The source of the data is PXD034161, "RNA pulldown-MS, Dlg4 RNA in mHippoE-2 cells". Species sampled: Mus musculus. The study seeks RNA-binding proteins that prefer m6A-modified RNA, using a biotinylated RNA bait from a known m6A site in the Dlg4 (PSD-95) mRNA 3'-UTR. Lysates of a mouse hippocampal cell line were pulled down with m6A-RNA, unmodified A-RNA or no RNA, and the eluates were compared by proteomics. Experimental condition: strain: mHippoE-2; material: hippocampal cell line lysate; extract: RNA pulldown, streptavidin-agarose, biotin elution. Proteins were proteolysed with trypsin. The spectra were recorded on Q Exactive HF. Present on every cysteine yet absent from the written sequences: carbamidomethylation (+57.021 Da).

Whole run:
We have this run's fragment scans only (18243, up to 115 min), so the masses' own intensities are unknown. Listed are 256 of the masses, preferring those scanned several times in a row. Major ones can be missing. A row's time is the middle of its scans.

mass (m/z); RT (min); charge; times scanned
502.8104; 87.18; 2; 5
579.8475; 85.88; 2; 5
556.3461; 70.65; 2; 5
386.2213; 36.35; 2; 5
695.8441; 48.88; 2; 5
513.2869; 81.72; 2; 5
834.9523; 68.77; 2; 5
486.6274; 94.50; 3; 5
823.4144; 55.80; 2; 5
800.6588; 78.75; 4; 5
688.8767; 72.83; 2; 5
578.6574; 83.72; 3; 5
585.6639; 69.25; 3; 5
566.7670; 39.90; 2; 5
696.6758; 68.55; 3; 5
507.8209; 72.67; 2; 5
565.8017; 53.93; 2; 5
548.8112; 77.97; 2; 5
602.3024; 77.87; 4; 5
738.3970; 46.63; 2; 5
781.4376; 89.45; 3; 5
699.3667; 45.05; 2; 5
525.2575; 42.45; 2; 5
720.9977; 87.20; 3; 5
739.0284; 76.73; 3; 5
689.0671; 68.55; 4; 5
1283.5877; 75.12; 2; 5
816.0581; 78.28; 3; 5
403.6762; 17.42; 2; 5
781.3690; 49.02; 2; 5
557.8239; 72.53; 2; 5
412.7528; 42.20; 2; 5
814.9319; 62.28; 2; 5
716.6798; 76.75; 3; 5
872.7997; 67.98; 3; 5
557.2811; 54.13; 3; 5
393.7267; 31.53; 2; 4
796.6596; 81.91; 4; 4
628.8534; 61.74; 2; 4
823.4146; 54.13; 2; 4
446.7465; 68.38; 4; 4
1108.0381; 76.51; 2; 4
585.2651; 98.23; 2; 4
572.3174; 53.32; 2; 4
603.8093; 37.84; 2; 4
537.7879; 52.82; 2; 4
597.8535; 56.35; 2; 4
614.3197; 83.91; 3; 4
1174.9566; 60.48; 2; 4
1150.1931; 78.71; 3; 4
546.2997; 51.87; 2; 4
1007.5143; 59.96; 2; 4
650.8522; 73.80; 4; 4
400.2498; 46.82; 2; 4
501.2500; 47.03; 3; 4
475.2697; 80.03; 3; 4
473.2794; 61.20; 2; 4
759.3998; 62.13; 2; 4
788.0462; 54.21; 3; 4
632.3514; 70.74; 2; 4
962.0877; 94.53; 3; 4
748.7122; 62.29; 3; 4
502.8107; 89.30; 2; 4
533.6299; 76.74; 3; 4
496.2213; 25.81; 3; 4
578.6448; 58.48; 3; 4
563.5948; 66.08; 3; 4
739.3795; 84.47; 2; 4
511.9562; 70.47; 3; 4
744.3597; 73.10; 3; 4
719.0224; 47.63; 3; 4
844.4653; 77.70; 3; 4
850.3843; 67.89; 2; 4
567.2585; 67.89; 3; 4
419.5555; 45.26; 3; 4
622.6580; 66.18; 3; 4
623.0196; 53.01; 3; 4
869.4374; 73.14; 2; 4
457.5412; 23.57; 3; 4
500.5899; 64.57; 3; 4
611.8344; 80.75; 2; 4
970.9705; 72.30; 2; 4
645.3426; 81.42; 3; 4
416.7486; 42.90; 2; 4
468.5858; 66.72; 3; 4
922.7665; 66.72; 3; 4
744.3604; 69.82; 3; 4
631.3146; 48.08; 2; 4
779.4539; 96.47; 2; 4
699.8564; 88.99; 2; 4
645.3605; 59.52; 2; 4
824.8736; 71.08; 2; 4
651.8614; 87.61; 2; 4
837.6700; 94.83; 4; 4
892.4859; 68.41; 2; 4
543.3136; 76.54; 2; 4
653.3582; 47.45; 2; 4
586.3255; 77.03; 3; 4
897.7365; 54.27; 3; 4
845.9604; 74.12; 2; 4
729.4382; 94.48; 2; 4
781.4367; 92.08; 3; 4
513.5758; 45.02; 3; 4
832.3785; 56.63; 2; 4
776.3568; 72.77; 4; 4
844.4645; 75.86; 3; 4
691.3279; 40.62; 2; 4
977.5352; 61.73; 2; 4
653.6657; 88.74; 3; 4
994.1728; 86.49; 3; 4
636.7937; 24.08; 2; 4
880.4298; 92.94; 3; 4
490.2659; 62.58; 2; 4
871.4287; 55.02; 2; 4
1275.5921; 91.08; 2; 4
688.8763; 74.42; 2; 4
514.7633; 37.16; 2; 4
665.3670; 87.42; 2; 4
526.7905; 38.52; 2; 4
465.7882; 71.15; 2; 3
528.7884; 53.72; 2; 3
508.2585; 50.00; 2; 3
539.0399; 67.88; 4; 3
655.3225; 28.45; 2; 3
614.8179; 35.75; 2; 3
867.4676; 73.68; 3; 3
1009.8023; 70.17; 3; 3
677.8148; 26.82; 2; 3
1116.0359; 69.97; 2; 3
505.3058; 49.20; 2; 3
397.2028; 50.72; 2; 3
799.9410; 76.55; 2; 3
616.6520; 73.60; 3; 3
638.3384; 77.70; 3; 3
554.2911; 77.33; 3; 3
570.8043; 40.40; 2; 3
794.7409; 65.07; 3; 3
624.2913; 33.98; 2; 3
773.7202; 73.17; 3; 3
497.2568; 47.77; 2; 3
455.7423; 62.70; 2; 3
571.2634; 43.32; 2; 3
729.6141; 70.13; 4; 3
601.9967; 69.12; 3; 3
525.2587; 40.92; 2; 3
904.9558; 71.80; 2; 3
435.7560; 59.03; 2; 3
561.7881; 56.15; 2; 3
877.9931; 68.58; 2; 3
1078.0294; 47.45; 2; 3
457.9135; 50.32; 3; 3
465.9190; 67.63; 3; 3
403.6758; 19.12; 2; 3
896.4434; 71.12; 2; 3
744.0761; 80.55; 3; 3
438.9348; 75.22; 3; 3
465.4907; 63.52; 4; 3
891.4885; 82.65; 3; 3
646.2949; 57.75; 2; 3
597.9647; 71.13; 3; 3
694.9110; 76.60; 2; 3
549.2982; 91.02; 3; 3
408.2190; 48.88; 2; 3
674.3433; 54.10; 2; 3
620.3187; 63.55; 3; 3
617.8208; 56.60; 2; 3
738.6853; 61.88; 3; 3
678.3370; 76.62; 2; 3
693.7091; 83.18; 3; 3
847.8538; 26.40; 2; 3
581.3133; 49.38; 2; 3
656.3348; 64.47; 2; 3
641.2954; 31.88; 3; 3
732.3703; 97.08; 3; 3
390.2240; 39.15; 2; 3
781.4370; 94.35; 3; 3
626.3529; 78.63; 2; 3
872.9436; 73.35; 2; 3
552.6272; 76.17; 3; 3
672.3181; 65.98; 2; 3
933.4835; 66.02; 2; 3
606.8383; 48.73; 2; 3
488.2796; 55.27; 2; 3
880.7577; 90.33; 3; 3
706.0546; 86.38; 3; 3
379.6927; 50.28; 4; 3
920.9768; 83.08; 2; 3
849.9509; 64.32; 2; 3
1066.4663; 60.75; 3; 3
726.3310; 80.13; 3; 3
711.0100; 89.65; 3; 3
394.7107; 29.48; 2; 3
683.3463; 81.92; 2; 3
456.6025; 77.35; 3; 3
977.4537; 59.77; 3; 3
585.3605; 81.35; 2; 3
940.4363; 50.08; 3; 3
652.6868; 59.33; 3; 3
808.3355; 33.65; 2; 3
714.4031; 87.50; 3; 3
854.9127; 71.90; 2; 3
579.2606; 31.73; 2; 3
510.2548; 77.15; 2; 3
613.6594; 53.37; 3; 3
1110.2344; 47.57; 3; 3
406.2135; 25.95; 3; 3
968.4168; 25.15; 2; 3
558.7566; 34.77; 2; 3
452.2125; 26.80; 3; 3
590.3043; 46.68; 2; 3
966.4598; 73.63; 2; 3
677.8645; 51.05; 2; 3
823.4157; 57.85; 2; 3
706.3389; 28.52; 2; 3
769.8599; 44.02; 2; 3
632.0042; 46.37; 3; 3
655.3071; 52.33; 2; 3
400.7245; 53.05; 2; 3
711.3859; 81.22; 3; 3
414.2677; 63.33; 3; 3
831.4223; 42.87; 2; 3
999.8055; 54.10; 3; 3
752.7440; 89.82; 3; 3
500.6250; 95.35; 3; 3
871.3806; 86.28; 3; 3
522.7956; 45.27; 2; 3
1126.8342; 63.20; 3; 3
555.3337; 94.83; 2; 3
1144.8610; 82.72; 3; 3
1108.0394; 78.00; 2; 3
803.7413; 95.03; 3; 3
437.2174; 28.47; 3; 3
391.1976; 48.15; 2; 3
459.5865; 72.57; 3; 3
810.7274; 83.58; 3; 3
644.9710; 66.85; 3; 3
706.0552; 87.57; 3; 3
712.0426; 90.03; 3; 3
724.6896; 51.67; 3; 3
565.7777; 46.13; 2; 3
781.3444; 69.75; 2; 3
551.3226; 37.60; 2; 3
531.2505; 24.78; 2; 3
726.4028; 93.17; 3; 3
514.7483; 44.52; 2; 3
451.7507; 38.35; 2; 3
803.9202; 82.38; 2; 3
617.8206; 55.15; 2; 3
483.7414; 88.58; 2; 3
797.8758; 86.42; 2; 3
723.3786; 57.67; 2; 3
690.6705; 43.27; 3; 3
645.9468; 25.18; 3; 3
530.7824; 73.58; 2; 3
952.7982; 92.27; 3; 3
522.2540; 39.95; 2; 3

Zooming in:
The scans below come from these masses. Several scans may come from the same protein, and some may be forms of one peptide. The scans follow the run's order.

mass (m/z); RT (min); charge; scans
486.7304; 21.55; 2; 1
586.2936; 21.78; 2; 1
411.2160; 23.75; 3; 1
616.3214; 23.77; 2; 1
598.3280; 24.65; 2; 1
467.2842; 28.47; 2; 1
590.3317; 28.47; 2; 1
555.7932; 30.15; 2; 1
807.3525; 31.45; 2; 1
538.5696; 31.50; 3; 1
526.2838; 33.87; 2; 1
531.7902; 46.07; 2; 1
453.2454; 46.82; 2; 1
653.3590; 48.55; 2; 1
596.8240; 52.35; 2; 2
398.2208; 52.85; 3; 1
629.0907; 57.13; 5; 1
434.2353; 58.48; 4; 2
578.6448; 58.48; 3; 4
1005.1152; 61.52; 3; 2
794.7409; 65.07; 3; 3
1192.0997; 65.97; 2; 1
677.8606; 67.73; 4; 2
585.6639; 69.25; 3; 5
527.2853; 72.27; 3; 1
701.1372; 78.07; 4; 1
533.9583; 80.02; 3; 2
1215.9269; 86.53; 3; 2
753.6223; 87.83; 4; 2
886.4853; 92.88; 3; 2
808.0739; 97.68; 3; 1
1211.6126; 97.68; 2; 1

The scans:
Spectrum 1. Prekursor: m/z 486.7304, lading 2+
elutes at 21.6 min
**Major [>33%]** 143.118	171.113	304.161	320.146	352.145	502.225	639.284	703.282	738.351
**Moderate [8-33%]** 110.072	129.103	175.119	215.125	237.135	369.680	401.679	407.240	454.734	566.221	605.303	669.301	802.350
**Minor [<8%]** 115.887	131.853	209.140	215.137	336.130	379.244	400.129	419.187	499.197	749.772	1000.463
Ions assigned:
immonium H: 110.072
a2: 143.118
b2: 171.113
y1: 175.119
int VH-CO: 209.140
int VH: 237.135
y2: 304.161
y5-CH4SO^2+: 320.146
y5^2+: 352.145
y6-CH4SO^2+: 369.680
a4: 379.244
int HM[Oxidation]D: 400.129
y6^2+: 401.679
b4: 407.240
y3: 419.187
prec-CH4SO^2+: 454.734
int VHM[Oxidation]D: 499.197
y4-CH4SO: 502.225
y4: 566.221
b6-CH4SO: 605.303
y5-CH4SO: 639.284
b6: 669.301
y5: 703.282
y6-CH4SO: 738.351
y6: 802.350
Possible peptides:
1) AVVHM[Oxidation]DER	99%

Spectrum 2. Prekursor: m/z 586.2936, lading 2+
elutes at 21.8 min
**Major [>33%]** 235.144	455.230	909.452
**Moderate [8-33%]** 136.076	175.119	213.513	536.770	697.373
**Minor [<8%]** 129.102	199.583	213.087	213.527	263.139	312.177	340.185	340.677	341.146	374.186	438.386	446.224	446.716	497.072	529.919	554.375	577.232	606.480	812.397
Ions assigned:
immonium Y: 136.076
y1: 175.119
int PD: 213.087
a2: 235.144
b2: 263.139
y2: 312.177
y5-H2O^2+: 340.185
y5-NH3^2+: 340.677
int PDQ: 341.146
y7-H2O^2+: 446.224
y7-NH3^2+: 446.716
y7^2+: 455.230
y5: 697.373
y6: 812.397
y7: 909.452
Possible peptides:
1) YVPDQKEHR	99%

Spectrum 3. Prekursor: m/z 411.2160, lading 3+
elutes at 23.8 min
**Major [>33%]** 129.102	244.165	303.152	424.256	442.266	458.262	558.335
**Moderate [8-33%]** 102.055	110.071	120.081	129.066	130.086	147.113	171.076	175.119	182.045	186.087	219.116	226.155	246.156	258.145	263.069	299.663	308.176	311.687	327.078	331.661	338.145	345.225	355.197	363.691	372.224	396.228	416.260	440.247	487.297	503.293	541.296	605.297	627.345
Ions assigned:
immonium E: 102.055
y1-H2O: 129.102
y1-NH3: 130.086
y1: 147.113
int GQ: 186.087
y2-H2O: 226.155
y2: 244.165
b2: 258.145
b5^2+: 303.152
b6^2+: 331.661
y4-H2O: 424.256
b4-H2O: 440.247
y4: 442.266
b4: 458.262
b5-CH4SO: 541.296
b5: 605.297
y6: 627.345
Possible peptides:
1) KETVM[Oxidation]GQPTPK	99%
Likely also present: DM[Oxidation]AAAAVR/2 at m/z 410.70, with y1 175.119, b2 263.069, y3 345.225, y4 416.260, y5 487.297, y6 558.335

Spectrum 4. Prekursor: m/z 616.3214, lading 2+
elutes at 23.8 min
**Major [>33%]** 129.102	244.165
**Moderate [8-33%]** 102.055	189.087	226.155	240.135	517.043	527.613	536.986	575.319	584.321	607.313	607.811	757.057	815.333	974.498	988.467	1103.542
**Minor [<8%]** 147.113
Ions assigned:
immonium E: 102.055
y1-H2O: 129.102
y1: 147.113
y2-H2O: 226.155
b2-H2O: 240.135
y2: 244.165
prec-CH4SO^2+: 584.321
prec-H2O^2+: 607.313
prec-NH3^2+: 607.811
y9: 974.498
y10: 1103.542
Possible peptides:
1) KETVM[Oxidation]GQPTPK	90%

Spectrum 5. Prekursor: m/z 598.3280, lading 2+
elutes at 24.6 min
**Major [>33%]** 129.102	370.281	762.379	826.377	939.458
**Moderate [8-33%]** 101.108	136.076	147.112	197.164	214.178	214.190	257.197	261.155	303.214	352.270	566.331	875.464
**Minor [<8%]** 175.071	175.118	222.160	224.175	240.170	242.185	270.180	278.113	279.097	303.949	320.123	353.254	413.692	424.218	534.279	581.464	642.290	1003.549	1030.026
Ions assigned:
a1: 101.108
y1-H2O: 129.102
immonium Y: 136.076
y1: 147.112
int KL-CO: 214.190
b2-NH3: 240.170
int KL: 242.185
b2: 257.197
b3-H2O: 352.270
b3-NH3: 353.254
b3: 370.281
y7^2+: 413.692
y9^2+: 534.279
prec-CH4SO^2+: 566.331
y5: 642.290
y7-CH4SO: 762.379
y7: 826.377
y8-CH4SO: 875.464
y8: 939.458
y9-CH4SO: 1003.549
Possible peptides:
1) KKLPSYGM[Oxidation]QK	99%

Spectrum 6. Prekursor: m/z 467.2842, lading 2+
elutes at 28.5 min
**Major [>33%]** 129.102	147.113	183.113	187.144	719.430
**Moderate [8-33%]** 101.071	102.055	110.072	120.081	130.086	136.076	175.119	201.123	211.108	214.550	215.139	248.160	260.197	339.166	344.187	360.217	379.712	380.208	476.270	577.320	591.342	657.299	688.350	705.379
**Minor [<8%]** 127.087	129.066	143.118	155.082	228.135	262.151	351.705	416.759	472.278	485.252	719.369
Ions assigned:
immonium E: 102.055
y1-H2O: 129.102
y1-NH3: 130.086
y1: 147.113
a2: 187.144
b2: 215.139
y2: 248.160
y6-NH3^2+: 351.705
y6^2+: 360.217
y7^2+: 416.759
b4: 472.278
y5: 591.342
y6: 719.430
Possible peptides:
1) TIKETLTK	99%

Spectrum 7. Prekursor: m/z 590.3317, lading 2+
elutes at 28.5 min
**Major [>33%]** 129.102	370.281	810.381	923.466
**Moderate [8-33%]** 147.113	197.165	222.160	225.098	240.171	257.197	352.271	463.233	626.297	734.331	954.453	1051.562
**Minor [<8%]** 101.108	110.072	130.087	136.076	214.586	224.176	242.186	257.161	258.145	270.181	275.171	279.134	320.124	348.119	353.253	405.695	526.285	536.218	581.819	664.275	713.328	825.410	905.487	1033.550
Against scan 5, the neutral mass is about 15.99 Da lighter. The peaks in common include that scan's b2, b3 and y1. Moved by the same mass, divided by the ion's charge: scan 5's y5 to 626.297, y7 to 810.381, y7^2+ to 405.695, y8 to 923.466, y9^2+ to 526.285.
Ions assigned:
a1: 101.108
y1-H2O: 129.102
y1-NH3: 130.087
immonium Y: 136.076
y1: 147.113
b2-NH3: 240.171
int KL: 242.186
y2-H2O: 257.161
b2: 257.197
y2-NH3: 258.145
y2: 275.171
b3-H2O: 352.271
b3-NH3: 353.253
b3: 370.281
y7^2+: 405.695
y4: 463.233
y9^2+: 526.285
int PSYGM: 536.218
prec-NH3^2+: 581.819
y5: 626.297
int PSYGMQ: 664.275
y6: 713.328
y7: 810.381
b8: 905.487
y8: 923.466
b9: 1033.550
y9: 1051.562
Possible peptides:
1) KKLPSYGMQK	99%

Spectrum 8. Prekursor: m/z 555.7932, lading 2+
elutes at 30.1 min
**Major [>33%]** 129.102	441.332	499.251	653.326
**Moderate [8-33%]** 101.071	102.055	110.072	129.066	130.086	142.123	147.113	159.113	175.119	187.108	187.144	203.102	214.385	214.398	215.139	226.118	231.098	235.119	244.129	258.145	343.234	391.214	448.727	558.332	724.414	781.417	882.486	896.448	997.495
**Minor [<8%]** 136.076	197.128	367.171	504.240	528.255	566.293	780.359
Ions assigned:
immonium Y: 136.076
y1: 175.119
a2: 187.144
b2-H2O: 197.128
b2: 215.139
y6^2+: 391.214
y7^2+: 448.727
y8^2+: 499.251
y4: 566.293
y5: 653.326
y6: 781.417
y7: 896.448
y8: 997.495
Possible peptides:
1) ITDKSYIDR	99%

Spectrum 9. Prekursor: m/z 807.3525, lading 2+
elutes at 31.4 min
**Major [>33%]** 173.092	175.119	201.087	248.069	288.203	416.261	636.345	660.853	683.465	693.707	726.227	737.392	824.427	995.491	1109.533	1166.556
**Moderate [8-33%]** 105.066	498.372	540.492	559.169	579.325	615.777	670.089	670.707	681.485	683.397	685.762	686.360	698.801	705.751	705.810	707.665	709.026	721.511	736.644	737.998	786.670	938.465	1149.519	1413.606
Ions assigned:
a2: 173.092
y1: 175.119
b2: 201.087
int SC: 248.069
y2: 288.203
y3: 416.261
y4: 579.325
y5: 636.345
y13-NH3^2+: 698.801
y6: 737.392
y7: 824.427
y8: 938.465
y9: 995.491
y10: 1109.533
y11-NH3: 1149.519
y11: 1166.556
y13: 1413.606
Possible peptides:
1) AESCGNGNSTGYQIR	99%

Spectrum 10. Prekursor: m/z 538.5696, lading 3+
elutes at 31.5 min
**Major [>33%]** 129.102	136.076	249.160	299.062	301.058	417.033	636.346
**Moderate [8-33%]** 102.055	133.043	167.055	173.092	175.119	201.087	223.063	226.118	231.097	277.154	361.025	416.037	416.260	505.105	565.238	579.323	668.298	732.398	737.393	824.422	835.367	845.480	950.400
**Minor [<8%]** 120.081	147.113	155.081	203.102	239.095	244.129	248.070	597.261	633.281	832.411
Same neutral mass as scan 9, at another charge and at about the same time. Shared peaks include that scan's b2, y1, y3, y4, y5, y6 and y7.
Ions assigned:
immonium E: 102.055
immonium C(cam): 133.043
immonium Y: 136.076
a2: 173.092
y1: 175.119
b2: 201.087
y3: 416.260
y4: 579.323
y5: 636.346
y6: 737.393
y7: 824.422
Possible peptides:
1) AESCGNGNSTGYQIR	99%

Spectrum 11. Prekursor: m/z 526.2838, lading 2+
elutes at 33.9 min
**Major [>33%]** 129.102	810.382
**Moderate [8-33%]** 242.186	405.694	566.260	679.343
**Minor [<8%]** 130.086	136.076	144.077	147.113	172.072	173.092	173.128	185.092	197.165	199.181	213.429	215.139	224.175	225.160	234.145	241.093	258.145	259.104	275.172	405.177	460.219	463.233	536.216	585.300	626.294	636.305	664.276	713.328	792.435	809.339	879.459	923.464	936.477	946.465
Against scan 7, this peptide measures about 128.10 Da lighter. The peaks in common include that scan's y1, y2, y4, y5, y6, y7, y7^2+ and y8. Moved by the same mass: scan 7's b3 to 242.186 (b2 here).
Ions assigned:
y1-H2O: 129.102
y1-NH3: 130.086
immonium Y: 136.076
y1: 147.113
int PS: 185.092
b2-H2O: 224.175
b2-NH3: 225.160
b2: 242.186
y2-NH3: 258.145
y2: 275.172
int PSYG: 405.177
y7^2+: 405.694
y4: 463.233
int PSYGM: 536.216
y5: 626.294
int PSYGMQ: 664.276
y6: 713.328
y7: 810.382
y8: 923.464
Possible peptides:
1) KLPSYGMQK	99%

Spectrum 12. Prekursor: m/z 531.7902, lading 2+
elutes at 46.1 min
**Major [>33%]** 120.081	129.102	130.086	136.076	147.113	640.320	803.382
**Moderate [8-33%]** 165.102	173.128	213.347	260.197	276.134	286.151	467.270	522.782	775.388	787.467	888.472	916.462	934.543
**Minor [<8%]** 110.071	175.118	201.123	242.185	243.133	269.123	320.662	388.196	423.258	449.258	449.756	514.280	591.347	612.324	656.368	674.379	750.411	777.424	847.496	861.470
Ions assigned:
y1-H2O: 129.102
y1-NH3: 130.086
immonium Y: 136.076
y1: 147.113
y2-H2O: 242.185
y2: 260.197
b2-NH3: 269.123
b2: 286.151
b5^2+: 320.662
y3: 423.258
y7^2+: 467.270
prec-H2O^2+: 522.782
y5: 591.347
a5: 612.324
b5: 640.320
a6: 775.388
y6: 777.424
b6: 803.382
a7: 888.472
b7: 916.462
Possible peptides:
1) ERWPAYIK	99%

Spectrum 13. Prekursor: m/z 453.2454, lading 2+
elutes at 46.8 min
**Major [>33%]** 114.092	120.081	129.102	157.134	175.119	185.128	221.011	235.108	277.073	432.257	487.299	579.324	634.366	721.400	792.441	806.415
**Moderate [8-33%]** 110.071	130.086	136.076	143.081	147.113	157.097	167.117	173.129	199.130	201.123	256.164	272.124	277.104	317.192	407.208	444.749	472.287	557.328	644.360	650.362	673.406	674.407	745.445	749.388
Ions assigned:
immonium F: 120.081
a2: 129.102
b2: 157.097
y1: 175.119
b3: 272.124
y3: 317.192
y5: 487.299
y6: 634.366
y7: 749.388
y8: 806.415
Possible peptides:
1) VGDFGLAAR	99%
Likely also present: LAAAFAVSR/2 at m/z 453.26, with b2 185.128, b3 256.164, y4 432.257, y5 579.324, y6 650.362, y7 721.400, y8 792.441

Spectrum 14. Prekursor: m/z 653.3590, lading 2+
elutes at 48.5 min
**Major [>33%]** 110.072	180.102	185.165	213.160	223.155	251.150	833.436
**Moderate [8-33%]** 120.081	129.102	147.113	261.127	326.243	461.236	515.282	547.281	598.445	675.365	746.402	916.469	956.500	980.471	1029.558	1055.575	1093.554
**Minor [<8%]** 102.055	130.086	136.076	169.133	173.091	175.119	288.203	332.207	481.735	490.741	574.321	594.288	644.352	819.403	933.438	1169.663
Ions assigned:
immonium E: 102.055
y1-H2O: 129.102
y1-NH3: 130.086
y1: 147.113
int AT: 173.091
a2: 185.165
b2: 213.160
int LM[Oxidation]: 261.127
b3: 326.243
y4: 461.236
y9-H2O^2+: 481.735
y9^2+: 490.741
y10-CH4SO^2+: 515.282
y10^2+: 547.281
y5: 574.321
prec-H2O^2+: 644.352
y6: 675.365
y7: 746.402
y8: 833.436
y9-CH4SO: 916.469
y9: 980.471
y10-CH4SO: 1029.558
y10: 1093.554
Possible peptides:
1) VILM[Oxidation]SATLNAEK	99%

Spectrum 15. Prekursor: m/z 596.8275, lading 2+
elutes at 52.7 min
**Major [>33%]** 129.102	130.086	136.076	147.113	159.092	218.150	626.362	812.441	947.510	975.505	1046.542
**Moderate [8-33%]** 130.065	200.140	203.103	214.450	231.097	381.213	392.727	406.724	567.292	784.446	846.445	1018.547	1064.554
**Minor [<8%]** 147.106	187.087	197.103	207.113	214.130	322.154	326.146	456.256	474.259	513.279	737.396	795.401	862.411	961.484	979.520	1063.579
Ions assigned:
y1-H2O: 129.102
y1-NH3: 130.086
immonium Y: 136.076
y1: 147.113
immonium W: 159.092
b2-NH3: 197.103
y2-H2O: 200.140
b2: 214.130
y2: 218.150
b3-NH3: 326.146
y3: 381.213
b7^2+: 406.724
b4: 456.256
b5: 513.279
y4: 567.292
b6: 626.362
y6: 737.396
a7: 784.446
b7: 812.441
a8: 947.510
b8: 975.505
y8: 979.520
a9: 1018.547
b9: 1046.542
Possible peptides:
1) GREIGLWYAK	99%

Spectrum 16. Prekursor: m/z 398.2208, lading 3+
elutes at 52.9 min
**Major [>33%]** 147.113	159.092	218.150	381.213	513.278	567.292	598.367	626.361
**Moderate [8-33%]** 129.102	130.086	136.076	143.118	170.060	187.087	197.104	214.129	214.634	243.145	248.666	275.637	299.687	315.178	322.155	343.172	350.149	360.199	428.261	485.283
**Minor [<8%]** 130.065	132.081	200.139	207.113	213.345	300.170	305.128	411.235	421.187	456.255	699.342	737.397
The same neutral mass as scan 15, at another charge and at about the same time. Shared peaks include scan 15's b4, b5, b6, y1, y2, y3, y4 and y6.
Ions assigned:
y1-H2O: 129.102
y1-NH3: 130.086
immonium Y: 136.076
y1: 147.113
immonium W: 159.092
b2-NH3: 197.104
y2-H2O: 200.139
b2: 214.129
y2: 218.150
y4-NH3^2+: 275.637
int LW: 300.170
a3: 315.178
int WY-CO: 322.155
b3: 343.172
int WY: 350.149
y3: 381.213
int WYA: 421.187
a4: 428.261
b4: 456.255
a5: 485.283
b5: 513.278
y4: 567.292
a6: 598.367
b6: 626.361
y6: 737.397
Possible peptides:
1) GREIGLWYAK	99%

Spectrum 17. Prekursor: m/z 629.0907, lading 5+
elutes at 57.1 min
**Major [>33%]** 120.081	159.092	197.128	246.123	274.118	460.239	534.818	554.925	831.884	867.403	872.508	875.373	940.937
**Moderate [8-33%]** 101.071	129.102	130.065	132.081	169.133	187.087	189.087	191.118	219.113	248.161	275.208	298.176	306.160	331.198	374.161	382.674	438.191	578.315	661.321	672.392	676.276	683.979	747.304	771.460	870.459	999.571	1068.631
Ions assigned:
immonium Q: 101.071
immonium F: 120.081
y1-H2O: 129.102
immonium W: 159.092
a2: 189.087
int FA-CO: 191.118
int FA: 219.113
b5^2+: 274.118
y2: 275.208
b7^2+: 374.161
b8^2+: 438.191
y15^3+: 554.925
y5: 578.315
y12^2+: 661.321
b6: 676.276
y15^2+: 831.884
y16^2+: 867.403
b8: 875.373
y17^2+: 940.937
Possible peptides:
1) TDKDSEAQISWFAPEDHGYGTEVSSEKK	90%

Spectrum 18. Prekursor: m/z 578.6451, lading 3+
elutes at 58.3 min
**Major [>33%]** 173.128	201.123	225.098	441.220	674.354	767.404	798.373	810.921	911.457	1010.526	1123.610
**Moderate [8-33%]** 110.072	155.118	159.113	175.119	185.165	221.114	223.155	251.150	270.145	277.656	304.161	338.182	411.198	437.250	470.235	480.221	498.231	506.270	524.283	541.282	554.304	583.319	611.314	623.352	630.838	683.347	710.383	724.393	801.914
Ions assigned:
immonium H: 110.072
a2: 173.128
y1: 175.119
b2: 201.123
y3^2+: 221.114
int HI-CO: 223.155
int SH: 225.098
int HI: 251.150
b3-H2O: 270.145
y4^2+: 277.656
y2: 304.161
int SHI: 338.182
int SVSH: 411.198
int VSHI: 437.250
y3: 441.220
y4: 554.304
a6: 583.319
b6: 611.314
y10^2+: 630.838
y11^2+: 674.354
y5: 683.347
b7: 724.393
y13^2+: 767.404
y6: 798.373
y14-H2O^2+: 801.914
y14^2+: 810.921
y7: 911.457
y8: 1010.526
y9: 1123.610
Possible peptides:
1) LSSVSHIVLDEIHER	99%

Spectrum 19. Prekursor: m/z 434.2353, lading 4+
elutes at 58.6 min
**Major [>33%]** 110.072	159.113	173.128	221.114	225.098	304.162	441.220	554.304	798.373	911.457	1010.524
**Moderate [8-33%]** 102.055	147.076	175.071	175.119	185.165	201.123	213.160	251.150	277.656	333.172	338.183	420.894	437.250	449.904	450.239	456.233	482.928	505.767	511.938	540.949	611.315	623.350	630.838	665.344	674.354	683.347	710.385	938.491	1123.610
Same neutral mass as scan 18, in a different charge state and at about the same time. Recurring here: that scan's y4^2+, y5, y6, y7, y8, y9, y10^2+ and y11^2+.
Ions assigned:
immonium E: 102.055
immonium H: 110.072
int SS-CO: 147.076
a2: 173.128
int SS: 175.071
y1: 175.119
int IV-CO: 185.165
b2: 201.123
int IV: 213.160
y3^2+: 221.114
int SH: 225.098
int HI: 251.150
y4^2+: 277.656
y2: 304.162
y5-H2O^2+: 333.172
int SHI: 338.183
y10^3+: 420.894
int VSHI: 437.250
y3: 441.220
y11^3+: 449.904
y11^3+ isotope: 450.239
y7^2+: 456.233
y12^3+: 482.928
y8^2+: 505.767
y13^3+: 511.938
y14^3+: 540.949
y4: 554.304
b6: 611.315
y10^2+: 630.838
y11^2+: 674.354
y5: 683.347
y6: 798.373
y7: 911.457
y8: 1010.524
y9: 1123.610
Possible peptides:
1) LSSVSHIVLDEIHER	99%

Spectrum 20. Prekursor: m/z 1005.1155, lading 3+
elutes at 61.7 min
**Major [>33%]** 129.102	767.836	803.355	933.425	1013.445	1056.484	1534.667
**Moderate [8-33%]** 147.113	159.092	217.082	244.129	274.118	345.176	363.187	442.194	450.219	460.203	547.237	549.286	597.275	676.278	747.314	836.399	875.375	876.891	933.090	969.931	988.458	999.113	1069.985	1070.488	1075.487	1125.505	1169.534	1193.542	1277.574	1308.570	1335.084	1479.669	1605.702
Compared with scan 17, the neutral mass is about 128.09 Da lighter. The peaks in common include scan 17's b5^2+, b6 and b8. Moved by the same mass, divided by the ion's charge: scan 17's y2 to 147.113 (y1 here), y5 to 450.219 (y4 here), y12^2+ to 597.275 (y11^2+ here), y15^2+ to 767.836 (y14^2+ here), y16^2+ to 803.355 (y15^2+ here).
Ions assigned:
y1-H2O: 129.102
y1: 147.113
immonium W: 159.092
b2: 217.082
int DK: 244.129
b5^2+: 274.118
b3: 345.176
y3: 363.187
b4-H2O: 442.194
y4: 450.219
b4: 460.203
b5: 547.237
y5: 549.286
y11^2+: 597.275
b6: 676.278
b7: 747.314
y14^2+: 767.836
y15^2+: 803.355
y8: 836.399
b8: 875.375
y16^2+: 876.891
y25^3+: 933.090
y25^3+ isotope: 933.425
y17^2+: 969.931
b9: 988.458
prec-H2O^3+: 999.113
y18^2+: 1013.445
y10: 1056.484
y19^2+: 1069.985
y19^2+ isotope: 1070.488
b10: 1075.487
y20-NH3^2+: 1125.505
y21^2+: 1169.534
y11: 1193.542
y23^2+: 1277.574
y12: 1308.570
y24^2+: 1335.084
b13: 1479.669
y14: 1534.667
y15: 1605.702
Possible peptides:
1) TDKDSEAQISWFAPEDHGYGTEVSSEK	99%

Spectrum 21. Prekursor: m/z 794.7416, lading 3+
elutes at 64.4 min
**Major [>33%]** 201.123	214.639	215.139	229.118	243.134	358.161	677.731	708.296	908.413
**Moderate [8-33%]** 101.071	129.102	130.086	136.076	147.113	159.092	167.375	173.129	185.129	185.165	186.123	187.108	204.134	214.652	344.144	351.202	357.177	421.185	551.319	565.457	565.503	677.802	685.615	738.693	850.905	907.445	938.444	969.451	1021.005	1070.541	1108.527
Ions assigned:
immonium Q: 101.071
y1-H2O: 129.102
y1-NH3: 130.086
y1: 147.113
int VT-CO: 173.129
y2-H2O: 186.123
y2-NH3: 187.108
int VT: 201.123
y2: 204.134
a2: 215.139
b2: 243.134
y4: 421.185
b5-H2O: 551.319
y7: 708.296
y16^2+: 850.905
y17^2+: 907.445
y9: 908.413
y19^2+: 1021.005
y20^2+: 1070.541
y11: 1108.527
Possible peptides:
1) ELVNLINNHQVTVISGETGCGK	90%

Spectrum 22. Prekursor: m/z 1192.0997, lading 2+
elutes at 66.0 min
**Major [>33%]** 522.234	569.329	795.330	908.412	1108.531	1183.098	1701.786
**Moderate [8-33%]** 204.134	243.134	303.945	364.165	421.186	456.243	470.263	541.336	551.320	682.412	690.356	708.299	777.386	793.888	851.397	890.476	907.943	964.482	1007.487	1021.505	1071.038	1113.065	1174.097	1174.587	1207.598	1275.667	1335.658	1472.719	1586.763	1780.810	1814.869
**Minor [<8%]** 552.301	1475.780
Relative to scan 21, the neutral mass is about 0.98 Da heavier. The peaks in common include scan 21's b2, y2, y4, y7, y9 and y11. Shifted by that mass, divided by the ion's charge: scan 21's y16^2+ to 851.397, y17^2+ to 907.943, y19^2+ to 1021.505, y20^2+ to 1071.038.
Ions assigned:
y2: 204.134
b2: 243.134
y3: 364.165
y4: 421.186
b4: 456.243
y5: 522.234
a5: 541.336
b5-H2O: 551.320
b5-NH3: 552.301
b5: 569.329
b6: 682.412
y7: 708.299
y15^2+: 793.888
y8: 795.330
y16^2+: 851.397
y17^2+: 907.943
y9: 908.412
y18^2+: 964.482
y10: 1007.487
y19^2+: 1021.505
y20^2+: 1071.038
y11: 1108.531
prec-H2O^2+: 1183.098
y12: 1207.598
b11: 1275.667
y13: 1335.658
y14: 1472.719
b13: 1475.780
y15: 1586.763
y16: 1701.786
y17: 1814.869
Possible peptides:
1) ELVNLIN[Deamidated]NHQVTVISGETGCGK	95%

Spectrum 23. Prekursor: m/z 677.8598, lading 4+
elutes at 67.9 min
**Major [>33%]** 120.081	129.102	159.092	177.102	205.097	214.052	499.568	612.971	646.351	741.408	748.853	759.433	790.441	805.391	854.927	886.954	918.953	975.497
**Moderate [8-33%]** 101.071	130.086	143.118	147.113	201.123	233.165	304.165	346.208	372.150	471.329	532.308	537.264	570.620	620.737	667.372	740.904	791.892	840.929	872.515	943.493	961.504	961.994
Ions assigned:
immonium Q: 101.071
y1-H2O: 129.102
y1-NH3: 130.086
a2: 143.118
y1: 147.113
y2-NH3: 201.123
y3: 346.208
b12^3+: 499.568
y5: 532.308
b13^3+: 537.264
b15^3+: 612.971
y6: 646.351
b12^2+: 748.853
y7: 759.433
b13^2+: 805.391
b14^2+: 854.927
y8: 872.515
b15^2+: 918.953
b16^2+: 975.497
Possible peptides:
1) AVVHM[Oxidation]DERREEQIVQLLNSVQAK	90%

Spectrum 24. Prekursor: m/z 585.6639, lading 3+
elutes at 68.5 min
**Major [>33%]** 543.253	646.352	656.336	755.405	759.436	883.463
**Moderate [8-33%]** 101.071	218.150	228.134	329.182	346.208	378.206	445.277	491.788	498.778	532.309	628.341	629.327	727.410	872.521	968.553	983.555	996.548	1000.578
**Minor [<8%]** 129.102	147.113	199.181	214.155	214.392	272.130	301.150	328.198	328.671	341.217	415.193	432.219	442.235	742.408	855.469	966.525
Against scan 23, the neutral mass is about 953.44 Da lighter. Recurring here: scan 23's y1, y3, y5, y6, y7 and y8. Shifted by that mass, divided by the ion's charge: that scan's b12^2+ to 272.130 (b4^2+ here), b13^2+ to 328.671 (b5^2+ here), b14^2+ to 378.206 (b6^2+ here), b15^2+ to 442.235 (b7^2+ here), b16^2+ to 498.778 (b8^2+ here).
Ions assigned:
immonium Q: 101.071
y1-H2O: 129.102
y1: 147.113
y2: 218.150
int VQ: 228.134
b4^2+: 272.130
int NSV: 301.150
y3-H2O: 328.198
b5^2+: 328.671
y3-NH3: 329.182
int QIV: 341.217
y3: 346.208
b6^2+: 378.206
b3: 415.193
b7^2+: 442.235
y4: 445.277
y9-H2O^2+: 491.788
b8^2+: 498.778
y5: 532.309
b4: 543.253
y6-H2O: 628.341
y6-NH3: 629.327
y6: 646.352
b5: 656.336
a6: 727.410
y7-NH3: 742.408
b6: 755.405
y7: 759.436
a7: 855.469
y8: 872.521
b7: 883.463
a8: 968.553
y9-NH3: 983.555
b8: 996.548
y9: 1000.578
Possible peptides:
1) REEQIVQLLNSVQAK	99%

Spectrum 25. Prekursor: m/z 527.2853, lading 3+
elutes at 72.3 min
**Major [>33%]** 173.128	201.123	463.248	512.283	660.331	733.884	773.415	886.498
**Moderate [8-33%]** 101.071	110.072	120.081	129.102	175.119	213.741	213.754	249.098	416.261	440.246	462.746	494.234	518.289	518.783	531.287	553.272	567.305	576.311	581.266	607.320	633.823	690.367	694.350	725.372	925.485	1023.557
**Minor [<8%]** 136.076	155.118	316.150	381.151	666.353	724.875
Ions assigned:
immonium Q: 101.071
immonium H: 110.072
a2: 173.128
y1: 175.119
b2: 201.123
int SLD: 316.150
int DQH: 381.151
y3: 416.261
int LDQH: 494.234
y8^2+: 512.283
y4: 531.287
y9-H2O^2+: 567.305
y9^2+: 576.311
y10^2+: 633.823
y5: 660.331
a6: 666.353
y11^2+: 690.367
b6: 694.350
y12-H2O^2+: 724.875
y12-NH3^2+: 725.372
y12^2+: 733.884
y6: 773.415
y7: 886.498
y8: 1023.557
Possible peptides:
1) LSLDQHLLEDLQR	99%

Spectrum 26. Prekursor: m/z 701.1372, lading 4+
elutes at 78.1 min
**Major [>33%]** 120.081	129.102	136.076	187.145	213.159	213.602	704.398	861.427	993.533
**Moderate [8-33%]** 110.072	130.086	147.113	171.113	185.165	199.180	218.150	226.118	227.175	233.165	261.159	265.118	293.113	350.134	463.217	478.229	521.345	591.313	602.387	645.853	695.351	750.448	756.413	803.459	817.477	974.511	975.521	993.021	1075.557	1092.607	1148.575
Ions assigned:
immonium H: 110.072
immonium F: 120.081
y1-H2O: 129.102
y1-NH3: 130.086
y1: 147.113
int LI-CO: 199.180
int LI: 227.175
int FL-CO: 233.165
int FL: 261.159
b4: 478.229
y4: 521.345
b5: 591.313
y11^2+: 645.853
int PLHSLM[Oxidation]: 695.351
b6: 704.398
y6: 750.448
b13^2+: 756.413
b7: 817.477
y8-H2O: 975.521
y17^2+: 993.021
y8: 993.533
y9: 1092.607
Possible peptides:
1) SDKFLIIPLHSLM[Oxidation]PTVN[Deamidated]QTQVFKK	70%
2) SDKFLIIPLHSLM[Oxidation]PTVNQ[Deamidated]TQVFKK	20%
The site of the modification is ambiguous.

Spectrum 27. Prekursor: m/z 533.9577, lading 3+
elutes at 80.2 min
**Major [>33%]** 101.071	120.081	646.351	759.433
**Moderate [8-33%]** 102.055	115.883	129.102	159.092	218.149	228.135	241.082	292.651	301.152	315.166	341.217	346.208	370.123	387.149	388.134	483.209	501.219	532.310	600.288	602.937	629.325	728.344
Relative to scan 24, this peptide measures about 155.12 Da lighter. Recurring here: scan 24's y2, y3, y5, y6 and y7. Moved by the same mass: that scan's b4 to 388.134 (b3 here), b5 to 501.219 (b4 here), b6 to 600.288 (b5 here), b7 to 728.344 (b6 here).
Ions assigned:
immonium Q: 101.071
a1: 102.055
y1-H2O: 129.102
y2: 218.149
int VQ: 228.135
b2-H2O: 241.082
int NSV: 301.152
y6-NH3^2+: 315.166
int IVQ: 341.217
y3: 346.208
b3-H2O: 370.123
b3: 388.134
b4-H2O: 483.209
b4: 501.219
y5: 532.310
b5: 600.288
y6-NH3: 629.325
y6: 646.351
b6: 728.344
y7: 759.433
Possible peptides:
1) EEQ[Deamidated]IVQLLNSVQAK	99%

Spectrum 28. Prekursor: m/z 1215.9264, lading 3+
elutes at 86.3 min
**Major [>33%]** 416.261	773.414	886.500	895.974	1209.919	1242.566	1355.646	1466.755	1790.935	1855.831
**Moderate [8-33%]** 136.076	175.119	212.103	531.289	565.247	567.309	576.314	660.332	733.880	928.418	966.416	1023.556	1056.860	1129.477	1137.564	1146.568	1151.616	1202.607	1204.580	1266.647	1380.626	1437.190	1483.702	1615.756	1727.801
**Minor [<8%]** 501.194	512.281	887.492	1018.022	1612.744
Relative to scan 25, this peptide measures about 2065.92 Da heavier. The peaks in common include that scan's y4, y5, y6, y7, y8, y8^2+, y9^2+ and y12^2+.
Ions assigned:
immonium Y: 136.076
y1: 175.119
int PN: 212.103
y3: 416.261
int QENE: 501.194
y8^2+: 512.281
y4: 531.289
b9^2+: 565.247
y9-H2O^2+: 567.309
y9^2+: 576.314
y5: 660.332
y12^2+: 733.880
y6: 773.414
y7: 886.500
y15^2+: 895.974
b15^2+: 928.418
b8: 966.416
y8: 1023.556
b9: 1129.477
y19-NH3^2+: 1137.564
y9: 1151.616
y20^2+: 1202.607
prec-H2O^3+: 1209.919
b10: 1242.566
y10: 1266.647
b11: 1355.646
b23^2+: 1380.626
b24^2+: 1437.190
y12: 1466.755
b12: 1483.702
b13: 1612.744
b27^2+: 1615.756
b29-NH3^2+: 1727.801
y15: 1790.935
b15: 1855.831
Possible peptides:
1) SYIDRDSEYLLQENEPNLSLDQHLLEDLQR	99%

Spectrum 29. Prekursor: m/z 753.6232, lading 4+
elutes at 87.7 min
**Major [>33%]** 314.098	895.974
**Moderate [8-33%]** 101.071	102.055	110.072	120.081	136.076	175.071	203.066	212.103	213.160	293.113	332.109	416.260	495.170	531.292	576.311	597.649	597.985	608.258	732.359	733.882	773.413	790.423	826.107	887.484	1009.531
Compared with scan 28, this peptide measures about 634.29 Da lighter. Recurring here: scan 28's y3, y4, y6, y9^2+, y12^2+ and y15^2+. Moved by the same mass: that scan's b10 to 608.258 (b5 here).
Ions assigned:
immonium Q: 101.071
immonium E: 102.055
immonium H: 110.072
immonium Y: 136.076
a2: 175.071
b2: 203.066
int PN: 212.103
int EY: 293.113
b3-H2O: 314.098
b3: 332.109
y3: 416.260
b4: 495.170
y4: 531.292
y9^2+: 576.311
y15^3+: 597.649
y15^3+ isotope: 597.985
b5: 608.258
y12^2+: 733.882
y6: 773.413
y13^2+: 790.423
y15^2+: 895.974
Possible peptides:
1) DSEYLLQENEPNLSLDQHLLEDLQR	90%

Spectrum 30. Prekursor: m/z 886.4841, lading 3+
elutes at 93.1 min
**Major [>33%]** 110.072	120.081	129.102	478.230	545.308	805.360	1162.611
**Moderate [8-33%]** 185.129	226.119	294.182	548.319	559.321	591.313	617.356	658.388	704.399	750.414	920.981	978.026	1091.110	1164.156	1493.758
Ions assigned:
immonium H: 110.072
immonium F: 120.081
y1-H2O: 129.102
y2: 294.182
b4: 478.230
int PLHSL: 548.319
b5: 591.313
b11-H2O^2+: 617.356
b6: 704.399
y6: 750.414
y16^2+: 920.981
y10: 1162.611
y20^2+: 1164.156
y13: 1493.758
Possible peptides:
1) SDKFLIIPLHSLMPTVN[Deamidated]QTQVFK	85%

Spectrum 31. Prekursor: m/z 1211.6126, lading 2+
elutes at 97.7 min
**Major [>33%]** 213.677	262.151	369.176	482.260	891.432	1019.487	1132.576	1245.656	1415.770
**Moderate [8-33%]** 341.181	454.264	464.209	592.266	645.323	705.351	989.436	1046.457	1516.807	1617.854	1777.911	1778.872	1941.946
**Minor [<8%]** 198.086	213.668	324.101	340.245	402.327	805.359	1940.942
Ions assigned:
y2: 262.151
int YC: 324.101
a4: 341.181
b4: 369.176
a5: 454.264
y4: 464.209
b5: 482.260
y5: 592.266
b6: 645.323
y6: 705.351
b7: 805.359
y7: 891.432
b9-H2O: 989.436
y8: 1019.487
b10-H2O: 1046.457
y9: 1132.576
y10: 1245.656
y12: 1415.770
y13: 1516.807
y14: 1617.854
y16: 1940.942
y16 isotope: 1941.946
Possible peptides:
1) [Gln->pyro-Glu]-QGSILYCTTGIILQWLQSDSR	99%

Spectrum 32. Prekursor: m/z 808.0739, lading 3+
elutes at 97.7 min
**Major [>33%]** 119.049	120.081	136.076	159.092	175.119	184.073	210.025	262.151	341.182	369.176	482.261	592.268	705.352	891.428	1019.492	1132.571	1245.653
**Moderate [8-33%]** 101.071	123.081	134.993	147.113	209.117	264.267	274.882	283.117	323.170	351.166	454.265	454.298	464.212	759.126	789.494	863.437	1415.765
The same neutral mass as scan 31, at another charge and at about the same time. Recurring here: that scan's y4, y5, y6, y7, y8, y9, y10 and y12.
Ions assigned:
immonium Q: 101.071
immonium Y: 136.076
immonium W: 159.092
y1: 175.119
y2: 262.151
a4: 341.182
b4-H2O: 351.166
b4: 369.176
a5: 454.265
y4: 464.212
b5: 482.261
y5: 592.268
y6: 705.352
y7: 891.428
y8: 1019.492
y9: 1132.571
y10: 1245.653
y12: 1415.765
Possible peptides:
1) [Gln->pyro-Glu]-QGSILYCTTGIILQWLQSDSR	99%

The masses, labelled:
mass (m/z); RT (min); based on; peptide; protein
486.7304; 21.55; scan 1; AVVHM[Oxidation]DER; Dhx36
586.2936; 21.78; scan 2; YVPDQKEHR; Dhx36
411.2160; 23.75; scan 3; KETVM[Oxidation]GQPTPK; Gag-Pol polyprotein (A0A240FAT1)
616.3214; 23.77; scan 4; KETVM[Oxidation]GQPTPK; Gag-Pol polyprotein (A0A240FAT1)
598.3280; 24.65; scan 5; KKLPSYGM[Oxidation]QK; Dhx36
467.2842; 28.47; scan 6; TIKETLTK; Gag-Pol polyprotein (A0A240FAT1)
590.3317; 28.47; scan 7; KKLPSYGMQK; Dhx36
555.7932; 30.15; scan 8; ITDKSYIDR; Dhx36
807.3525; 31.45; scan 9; AESCGNGNSTGYQIR; Dhx36
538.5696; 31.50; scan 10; AESCGNGNSTGYQIR; Dhx36
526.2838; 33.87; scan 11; KLPSYGMQK; Dhx36
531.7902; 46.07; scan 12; ERWPAYIK; Dhx36
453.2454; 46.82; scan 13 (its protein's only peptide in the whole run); VGDFGLAAR; Plk2 (or a close relative) (rests on one peptide)
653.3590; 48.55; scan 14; VILM[Oxidation]SATLNAEK; Dhx36
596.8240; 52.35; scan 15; GREIGLWYAK; Dhx36
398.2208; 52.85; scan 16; GREIGLWYAK; Dhx36
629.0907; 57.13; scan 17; TDKDSEAQISWFAPEDHGYGTEVSSEKK; Dhx36
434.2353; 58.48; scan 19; LSSVSHIVLDEIHER; Dhx36
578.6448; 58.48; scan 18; LSSVSHIVLDEIHER; Dhx36
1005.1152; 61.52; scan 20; TDKDSEAQISWFAPEDHGYGTEVSSEK; Dhx36
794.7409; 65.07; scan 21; ELVNLINNHQVTVISGETGCGK; Dhx36
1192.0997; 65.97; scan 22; ELVNLIN[Deamidated]NHQVTVISGETGCGK; Dhx36
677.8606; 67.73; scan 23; AVVHM[Oxidation]DERREEQIVQLLNSVQAK; Dhx36
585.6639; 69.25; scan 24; REEQIVQLLNSVQAK; Dhx36
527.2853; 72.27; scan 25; LSLDQHLLEDLQR; Dhx36
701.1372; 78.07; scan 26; SDKFLIIPLHSLM[Oxidation]PTVN[Deamidated]QTQVFKK (site uncertain); Dhx36
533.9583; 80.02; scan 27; EEQ[Deamidated]IVQLLNSVQAK; Dhx36
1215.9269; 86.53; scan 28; SYIDRDSEYLLQENEPNLSLDQHLLEDLQR; Dhx36
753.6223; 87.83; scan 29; DSEYLLQENEPNLSLDQHLLEDLQR; Dhx36
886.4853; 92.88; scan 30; SDKFLIIPLHSLMPTVN[Deamidated]QTQVFK; Dhx36
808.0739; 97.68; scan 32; [Gln->pyro-Glu]-QGSILYCTTGIILQWLQSDSR; Dhx36
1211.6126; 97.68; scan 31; [Gln->pyro-Glu]-QGSILYCTTGIILQWLQSDSR; Dhx36

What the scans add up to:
- Scans 1, 2, 5, 7, 8, 9, 10, 11, 12, 14, 15, 16, 17, 18, 19, 20, 21, 22, 23, 24, 25, 26, 27, 28, 29, 30, 31 and 32: 22 peptides of ATP-dependent DNA/RNA helicase DHX36 (Dhx36, Q8VHK9). These scans cover residues 52-61, 76-126, 150-183, 198-229, 274-288, 297-332, 355-366, 400-408, 434-441 and 509-532 of its 1001 residues.
- Scans 3, 4 and 6: 2 peptides of Gag-Pol polyprotein (A0A240FAT1). These scans cover residues 943-953 and 1554-1561 of its 1734 residues.